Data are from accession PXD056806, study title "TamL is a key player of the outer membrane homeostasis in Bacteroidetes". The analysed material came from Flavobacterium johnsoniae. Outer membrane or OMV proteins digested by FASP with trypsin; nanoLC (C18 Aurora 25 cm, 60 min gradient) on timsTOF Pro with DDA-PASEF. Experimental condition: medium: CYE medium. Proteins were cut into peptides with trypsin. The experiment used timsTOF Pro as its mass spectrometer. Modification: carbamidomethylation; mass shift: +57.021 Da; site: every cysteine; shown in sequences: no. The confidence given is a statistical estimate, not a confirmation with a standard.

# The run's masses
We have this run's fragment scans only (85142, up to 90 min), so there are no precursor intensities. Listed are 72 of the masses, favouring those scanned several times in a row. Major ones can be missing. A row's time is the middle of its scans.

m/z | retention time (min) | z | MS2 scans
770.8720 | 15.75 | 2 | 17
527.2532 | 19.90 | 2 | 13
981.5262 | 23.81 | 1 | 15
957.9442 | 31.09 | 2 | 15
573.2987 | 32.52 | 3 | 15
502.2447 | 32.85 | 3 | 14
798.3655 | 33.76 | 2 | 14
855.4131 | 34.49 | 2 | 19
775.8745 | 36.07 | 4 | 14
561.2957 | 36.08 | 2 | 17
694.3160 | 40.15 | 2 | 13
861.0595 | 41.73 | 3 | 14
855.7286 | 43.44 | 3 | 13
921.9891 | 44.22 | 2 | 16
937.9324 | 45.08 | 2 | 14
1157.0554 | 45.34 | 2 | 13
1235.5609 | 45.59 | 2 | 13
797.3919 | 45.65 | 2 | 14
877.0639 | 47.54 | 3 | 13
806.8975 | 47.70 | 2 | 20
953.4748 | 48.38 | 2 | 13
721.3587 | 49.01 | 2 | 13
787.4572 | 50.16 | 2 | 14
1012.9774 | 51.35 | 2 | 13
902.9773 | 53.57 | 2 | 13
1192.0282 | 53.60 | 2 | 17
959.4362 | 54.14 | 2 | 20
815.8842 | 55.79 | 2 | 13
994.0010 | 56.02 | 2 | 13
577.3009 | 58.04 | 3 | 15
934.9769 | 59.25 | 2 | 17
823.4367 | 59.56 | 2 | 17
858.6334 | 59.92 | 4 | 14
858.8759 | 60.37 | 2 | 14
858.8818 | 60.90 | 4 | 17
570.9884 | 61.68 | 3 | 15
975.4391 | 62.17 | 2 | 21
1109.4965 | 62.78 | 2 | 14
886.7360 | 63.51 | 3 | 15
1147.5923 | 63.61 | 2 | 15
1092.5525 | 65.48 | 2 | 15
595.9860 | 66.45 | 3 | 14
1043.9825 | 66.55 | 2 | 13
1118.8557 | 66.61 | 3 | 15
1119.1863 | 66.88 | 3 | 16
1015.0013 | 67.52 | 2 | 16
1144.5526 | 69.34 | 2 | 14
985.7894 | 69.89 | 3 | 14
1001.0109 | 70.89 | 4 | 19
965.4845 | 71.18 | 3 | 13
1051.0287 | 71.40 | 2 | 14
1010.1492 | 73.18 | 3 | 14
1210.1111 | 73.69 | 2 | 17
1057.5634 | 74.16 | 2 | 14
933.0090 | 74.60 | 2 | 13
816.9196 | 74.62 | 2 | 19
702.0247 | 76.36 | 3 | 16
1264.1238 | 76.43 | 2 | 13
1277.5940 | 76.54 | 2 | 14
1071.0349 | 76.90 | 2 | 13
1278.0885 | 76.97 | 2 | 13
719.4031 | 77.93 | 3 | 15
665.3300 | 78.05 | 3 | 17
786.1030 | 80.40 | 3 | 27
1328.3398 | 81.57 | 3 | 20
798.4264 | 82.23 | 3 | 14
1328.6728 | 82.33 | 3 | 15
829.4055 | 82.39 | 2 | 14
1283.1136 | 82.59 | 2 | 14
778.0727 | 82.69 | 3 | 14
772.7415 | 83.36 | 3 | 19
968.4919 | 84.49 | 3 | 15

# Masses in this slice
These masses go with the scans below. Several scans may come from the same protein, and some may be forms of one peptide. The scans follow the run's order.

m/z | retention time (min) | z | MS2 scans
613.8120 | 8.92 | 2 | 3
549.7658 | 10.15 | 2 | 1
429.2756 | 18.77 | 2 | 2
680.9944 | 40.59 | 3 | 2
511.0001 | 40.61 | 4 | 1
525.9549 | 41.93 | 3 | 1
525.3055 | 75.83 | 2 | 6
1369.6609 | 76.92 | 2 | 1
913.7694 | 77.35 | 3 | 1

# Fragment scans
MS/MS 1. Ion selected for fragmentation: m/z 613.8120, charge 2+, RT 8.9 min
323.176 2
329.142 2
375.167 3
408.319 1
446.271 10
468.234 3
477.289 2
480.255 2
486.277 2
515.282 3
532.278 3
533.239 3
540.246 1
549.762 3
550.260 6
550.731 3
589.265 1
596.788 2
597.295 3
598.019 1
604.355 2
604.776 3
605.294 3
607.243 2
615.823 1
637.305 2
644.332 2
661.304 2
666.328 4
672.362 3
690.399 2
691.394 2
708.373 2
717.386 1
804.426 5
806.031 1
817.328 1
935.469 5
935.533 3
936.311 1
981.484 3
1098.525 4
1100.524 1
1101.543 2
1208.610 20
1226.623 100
Hits: {"KYMDKDATVR": "confident"}
Assigned peaks: [(446.271, "y4"), (804.426, "y7"), (935.469, "y8"), (468.234, "y8 2+"), (1098.525, "y9"), (549.762, "y9 2+"), (666.328, "b5"), (672.362, "y6-NH3"), (605.294, "p-NH3 2+"), (1226.623, "p")]

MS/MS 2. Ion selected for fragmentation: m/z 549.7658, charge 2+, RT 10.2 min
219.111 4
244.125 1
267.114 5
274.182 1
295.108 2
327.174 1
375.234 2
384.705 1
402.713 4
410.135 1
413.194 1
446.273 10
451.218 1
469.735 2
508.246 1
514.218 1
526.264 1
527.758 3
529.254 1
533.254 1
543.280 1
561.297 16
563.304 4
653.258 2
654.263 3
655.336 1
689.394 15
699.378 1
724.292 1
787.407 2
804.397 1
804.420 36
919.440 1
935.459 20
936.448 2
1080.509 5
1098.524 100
Relative to scan 1, the neutral mass is about 128.09 Da lighter. Shared peaks include scan 1's y4, y7 and y8.
Hits: {"YMDKDATVR": "confident"}
Assigned peaks: [(274.182, "y2"), (375.234, "y3"), (446.273, "y4"), (561.297, "y5"), (689.394, "y6"), (804.420, "y7"), (402.713, "y7 2+"), (935.459, "y8"), (295.108, "b2"), (410.135, "b3"), (653.258, "b5"), (724.292, "b6"), (543.280, "y5-H2O"), (267.114, "a2"), (1098.524, "p")]

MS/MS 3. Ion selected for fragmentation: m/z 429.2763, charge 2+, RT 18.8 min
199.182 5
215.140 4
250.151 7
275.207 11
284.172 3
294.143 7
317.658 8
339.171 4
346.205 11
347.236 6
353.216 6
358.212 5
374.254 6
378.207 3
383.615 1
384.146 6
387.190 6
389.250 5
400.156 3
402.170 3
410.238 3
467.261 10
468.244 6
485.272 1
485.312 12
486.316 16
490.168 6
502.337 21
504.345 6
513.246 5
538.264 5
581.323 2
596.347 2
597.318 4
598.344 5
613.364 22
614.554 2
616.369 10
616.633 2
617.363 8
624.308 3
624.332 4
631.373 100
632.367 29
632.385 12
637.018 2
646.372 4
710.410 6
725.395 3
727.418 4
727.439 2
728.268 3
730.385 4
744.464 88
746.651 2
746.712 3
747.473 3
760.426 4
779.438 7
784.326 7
Hits: {"LLELNKK": "fairly confident"}
Assigned peaks: [(275.207, "y2"), (389.250, "y3"), (502.337, "y4"), (631.373, "y5"), (744.464, "y6"), (485.312, "y4-NH3"), (613.364, "y5-H2O"), (727.439, "y6-NH3"), (199.182, "a2"), (485.272, "int ELNK")]

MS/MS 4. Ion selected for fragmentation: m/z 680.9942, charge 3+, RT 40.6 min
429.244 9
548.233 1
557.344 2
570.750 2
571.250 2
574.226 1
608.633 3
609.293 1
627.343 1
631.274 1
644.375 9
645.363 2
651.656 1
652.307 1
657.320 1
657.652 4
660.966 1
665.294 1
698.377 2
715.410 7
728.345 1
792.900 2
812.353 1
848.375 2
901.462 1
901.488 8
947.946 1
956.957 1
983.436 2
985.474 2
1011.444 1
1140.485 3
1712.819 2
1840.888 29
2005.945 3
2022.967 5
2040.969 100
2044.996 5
Hits: {"AEQEDKFYEWASKPANK": "confident"}
Assigned peaks: [(429.244, "y4"), (557.344, "y5"), (644.375, "y6"), (715.410, "y7"), (901.488, "y8"), (1712.819, "y14"), (1840.888, "y15"), (985.474, "y16 2+"), (657.320, "y16 3+"), (848.375, "b7"), (1011.444, "b8"), (1140.485, "b9"), (570.750, "b9 2+"), (947.946, "b16 2+"), (627.343, "y6-NH3"), (698.377, "y7-NH3"), (2040.969, "p"), (571.250, "b9 2+ isotope")]

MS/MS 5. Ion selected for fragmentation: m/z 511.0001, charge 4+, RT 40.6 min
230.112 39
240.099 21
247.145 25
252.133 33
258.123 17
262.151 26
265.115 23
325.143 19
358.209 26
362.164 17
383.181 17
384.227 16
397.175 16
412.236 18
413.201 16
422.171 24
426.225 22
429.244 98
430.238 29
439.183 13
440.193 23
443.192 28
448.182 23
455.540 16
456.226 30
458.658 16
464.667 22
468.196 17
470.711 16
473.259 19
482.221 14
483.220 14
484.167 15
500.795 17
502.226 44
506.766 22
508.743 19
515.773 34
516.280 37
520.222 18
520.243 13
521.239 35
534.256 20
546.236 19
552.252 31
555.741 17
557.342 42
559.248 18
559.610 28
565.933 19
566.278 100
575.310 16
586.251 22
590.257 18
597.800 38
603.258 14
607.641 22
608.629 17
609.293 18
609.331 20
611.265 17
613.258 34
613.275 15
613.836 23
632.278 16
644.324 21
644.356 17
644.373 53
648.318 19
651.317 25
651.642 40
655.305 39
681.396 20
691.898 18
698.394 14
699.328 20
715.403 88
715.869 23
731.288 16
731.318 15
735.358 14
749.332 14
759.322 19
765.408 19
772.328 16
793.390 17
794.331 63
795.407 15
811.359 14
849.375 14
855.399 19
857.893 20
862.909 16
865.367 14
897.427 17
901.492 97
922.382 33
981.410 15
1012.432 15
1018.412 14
The same neutral mass as scan 4, in a different charge state and at about the same time. Shared peaks include that scan's y4, y5, y6, y7 and y8.
Hits: {"AEQEDKFYEWASKPANK": "fairly confident"}
Assigned peaks: [(429.244, "y4"), (557.342, "y5"), (644.373, "y6"), (715.403, "y7"), (358.209, "y7 2+"), (901.492, "y8"), (515.773, "y9 2+"), (855.399, "b14 2+"), (698.394, "y7-NH3"), (506.766, "y9-H2O 2+")]

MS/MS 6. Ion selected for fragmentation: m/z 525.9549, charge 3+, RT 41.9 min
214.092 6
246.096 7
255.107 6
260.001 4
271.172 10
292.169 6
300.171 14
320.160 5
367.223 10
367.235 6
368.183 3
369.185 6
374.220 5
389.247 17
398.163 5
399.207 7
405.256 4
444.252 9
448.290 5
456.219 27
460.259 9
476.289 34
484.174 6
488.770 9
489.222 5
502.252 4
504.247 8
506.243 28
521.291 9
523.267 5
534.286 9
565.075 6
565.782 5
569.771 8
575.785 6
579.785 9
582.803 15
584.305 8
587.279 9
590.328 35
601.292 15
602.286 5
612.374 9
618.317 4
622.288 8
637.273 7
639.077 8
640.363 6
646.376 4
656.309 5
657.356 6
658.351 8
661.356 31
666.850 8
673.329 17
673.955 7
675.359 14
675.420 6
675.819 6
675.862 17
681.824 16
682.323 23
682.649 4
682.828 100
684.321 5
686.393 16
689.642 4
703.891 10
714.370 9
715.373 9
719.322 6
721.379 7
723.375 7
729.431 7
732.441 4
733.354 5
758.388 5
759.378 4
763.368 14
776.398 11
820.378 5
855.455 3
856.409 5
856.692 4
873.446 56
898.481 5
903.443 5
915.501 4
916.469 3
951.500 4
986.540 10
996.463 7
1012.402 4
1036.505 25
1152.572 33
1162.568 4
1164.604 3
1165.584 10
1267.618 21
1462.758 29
Hits: {"LNAIKYPDANSTLR": "confident"}
Assigned peaks: [(389.247, "y3"), (476.289, "y4"), (590.328, "y5"), (661.356, "y6"), (776.398, "y7"), (873.446, "y8"), (1036.505, "y9"), (1164.604, "y10"), (582.803, "y10 2+"), (1462.758, "y13"), (915.501, "b8"), (986.540, "b9"), (758.388, "y7-H2O"), (856.409, "y8-NH3"), (723.375, "y13-NH3 2+"), (686.393, "b6-NH3"), (898.481, "b8-NH3"), (271.172, "a3"), (504.247, "int KYPD")]

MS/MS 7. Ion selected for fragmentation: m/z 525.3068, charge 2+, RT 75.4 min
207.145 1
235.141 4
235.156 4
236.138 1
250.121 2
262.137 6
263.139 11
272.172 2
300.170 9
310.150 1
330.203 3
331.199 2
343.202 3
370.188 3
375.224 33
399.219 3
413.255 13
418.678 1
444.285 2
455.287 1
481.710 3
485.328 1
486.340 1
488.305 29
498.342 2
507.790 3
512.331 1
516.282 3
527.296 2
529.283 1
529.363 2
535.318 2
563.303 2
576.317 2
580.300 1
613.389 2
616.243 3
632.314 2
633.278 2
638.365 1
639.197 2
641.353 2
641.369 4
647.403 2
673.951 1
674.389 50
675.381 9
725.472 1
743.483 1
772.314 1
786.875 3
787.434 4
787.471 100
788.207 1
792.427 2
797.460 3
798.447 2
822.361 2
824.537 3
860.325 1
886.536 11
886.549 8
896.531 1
Hits: {"YVLWLIDK": "tentative", "YVLWIIDK": "tentative"}
The I/L forms fit the peaks equally well.
Assigned peaks for the first candidate: [(262.137, "y2"), (375.224, "y3"), (488.305, "y4"), (674.389, "y5"), (787.471, "y6"), (886.536, "y7"), (263.139, "b2"), (675.381, "b5"), (235.141, "a2"), (300.170, "int LW"), (413.255, "int LWL")]

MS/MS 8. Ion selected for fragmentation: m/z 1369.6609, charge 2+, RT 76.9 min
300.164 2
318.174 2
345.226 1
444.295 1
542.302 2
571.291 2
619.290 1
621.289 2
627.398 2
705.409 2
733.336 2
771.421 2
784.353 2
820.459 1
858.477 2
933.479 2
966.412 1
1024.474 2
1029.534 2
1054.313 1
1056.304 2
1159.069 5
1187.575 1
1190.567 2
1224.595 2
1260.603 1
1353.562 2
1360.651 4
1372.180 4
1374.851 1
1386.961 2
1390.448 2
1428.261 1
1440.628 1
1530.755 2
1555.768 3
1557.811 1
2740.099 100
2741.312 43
Hits: {"AGYMPVNFLTDNDITGGNSGSPVLNGK": "tentative"}
Assigned peaks: [(318.174, "y3"), (771.421, "y8"), (858.477, "y9"), (1029.534, "y11"), (619.290, "b6"), (733.336, "b7"), (300.164, "y3-H2O"), (1360.651, "p-H2O 2+")]

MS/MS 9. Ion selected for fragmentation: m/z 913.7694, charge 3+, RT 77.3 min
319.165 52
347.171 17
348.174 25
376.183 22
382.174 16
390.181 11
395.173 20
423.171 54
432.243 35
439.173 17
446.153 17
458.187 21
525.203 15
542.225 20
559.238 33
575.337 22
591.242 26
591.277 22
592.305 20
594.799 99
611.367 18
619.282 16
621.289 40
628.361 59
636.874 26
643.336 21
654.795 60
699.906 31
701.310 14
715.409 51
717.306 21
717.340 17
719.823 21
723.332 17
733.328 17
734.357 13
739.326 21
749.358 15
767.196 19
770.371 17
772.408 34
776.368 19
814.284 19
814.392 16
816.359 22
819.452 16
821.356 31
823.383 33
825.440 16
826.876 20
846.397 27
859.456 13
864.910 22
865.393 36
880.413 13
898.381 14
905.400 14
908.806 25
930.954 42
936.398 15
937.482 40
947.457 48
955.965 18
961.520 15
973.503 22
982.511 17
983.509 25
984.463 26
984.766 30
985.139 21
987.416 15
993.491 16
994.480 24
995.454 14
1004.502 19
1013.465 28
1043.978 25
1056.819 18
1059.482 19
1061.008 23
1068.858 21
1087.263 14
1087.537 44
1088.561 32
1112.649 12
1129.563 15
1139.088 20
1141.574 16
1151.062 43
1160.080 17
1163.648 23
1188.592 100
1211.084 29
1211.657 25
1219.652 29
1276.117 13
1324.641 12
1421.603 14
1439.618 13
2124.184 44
Hits: {"AGYMPVNFLTDNDITGGNSGSPVLN[Deamidated]GK": "fairly confident"}
Assigned peaks: [(319.165, "y3"), (432.243, "y4"), (628.361, "y6"), (715.409, "y7"), (772.408, "y8"), (859.456, "y9"), (973.503, "y10"), (1087.537, "y12"), (1188.592, "y13"), (594.799, "y13 2+"), (823.383, "y17 2+"), (1061.008, "y21 2+"), (423.171, "b4"), (619.282, "b6"), (733.328, "b7"), (880.413, "b8"), (993.491, "b9"), (814.392, "y17-H2O 2+"), (864.910, "y18-H2O 2+"), (865.393, "y18-NH3 2+"), (1421.603, "b13-NH3"), (395.173, "a4"), (446.153, "int TDND"), (458.187, "int DNDI")]

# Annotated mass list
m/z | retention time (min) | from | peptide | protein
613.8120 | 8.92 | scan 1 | KYMDKDATVR | Dipeptidyl-peptidase (A5FMW8)
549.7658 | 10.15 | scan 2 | YMDKDATVR | Dipeptidyl-peptidase (A5FMW8)
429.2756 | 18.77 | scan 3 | LLELNKK | Dipeptidyl-peptidase (A5FMW8)
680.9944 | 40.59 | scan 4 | AEQEDKFYEWASKPANK | Dipeptidyl-peptidase (A5FMW8)
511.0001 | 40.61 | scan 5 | AEQEDKFYEWASKPANK | Dipeptidyl-peptidase (A5FMW8)
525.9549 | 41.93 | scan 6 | LNAIKYPDANSTLR | Dipeptidyl-peptidase (A5FMW8)
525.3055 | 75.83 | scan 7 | YVLWLIDK (I or L uncertain) | Dipeptidyl-peptidase (A5FMW8)
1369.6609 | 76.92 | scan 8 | AGYMPVNFLTDNDITGGNSGSPVLNGK (uncertain) | Dipeptidyl-peptidase (A5FMW8), if the peptide is right
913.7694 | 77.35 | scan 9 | AGYMPVNFLTDNDITGGNSGSPVLN[Deamidated]GK | Dipeptidyl-peptidase (A5FMW8)

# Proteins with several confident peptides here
- Scans 1, 2, 3, 4, 5, 6, 7 and 9: 7 peptides of Dipeptidyl-peptidase (Fjoh_0416, A5FMW8). These scans cover residues 305-314, 348-364, 557-570, 615-621, 631-657 and 692-699 of its 714 residues. Scan 8 may belong here too.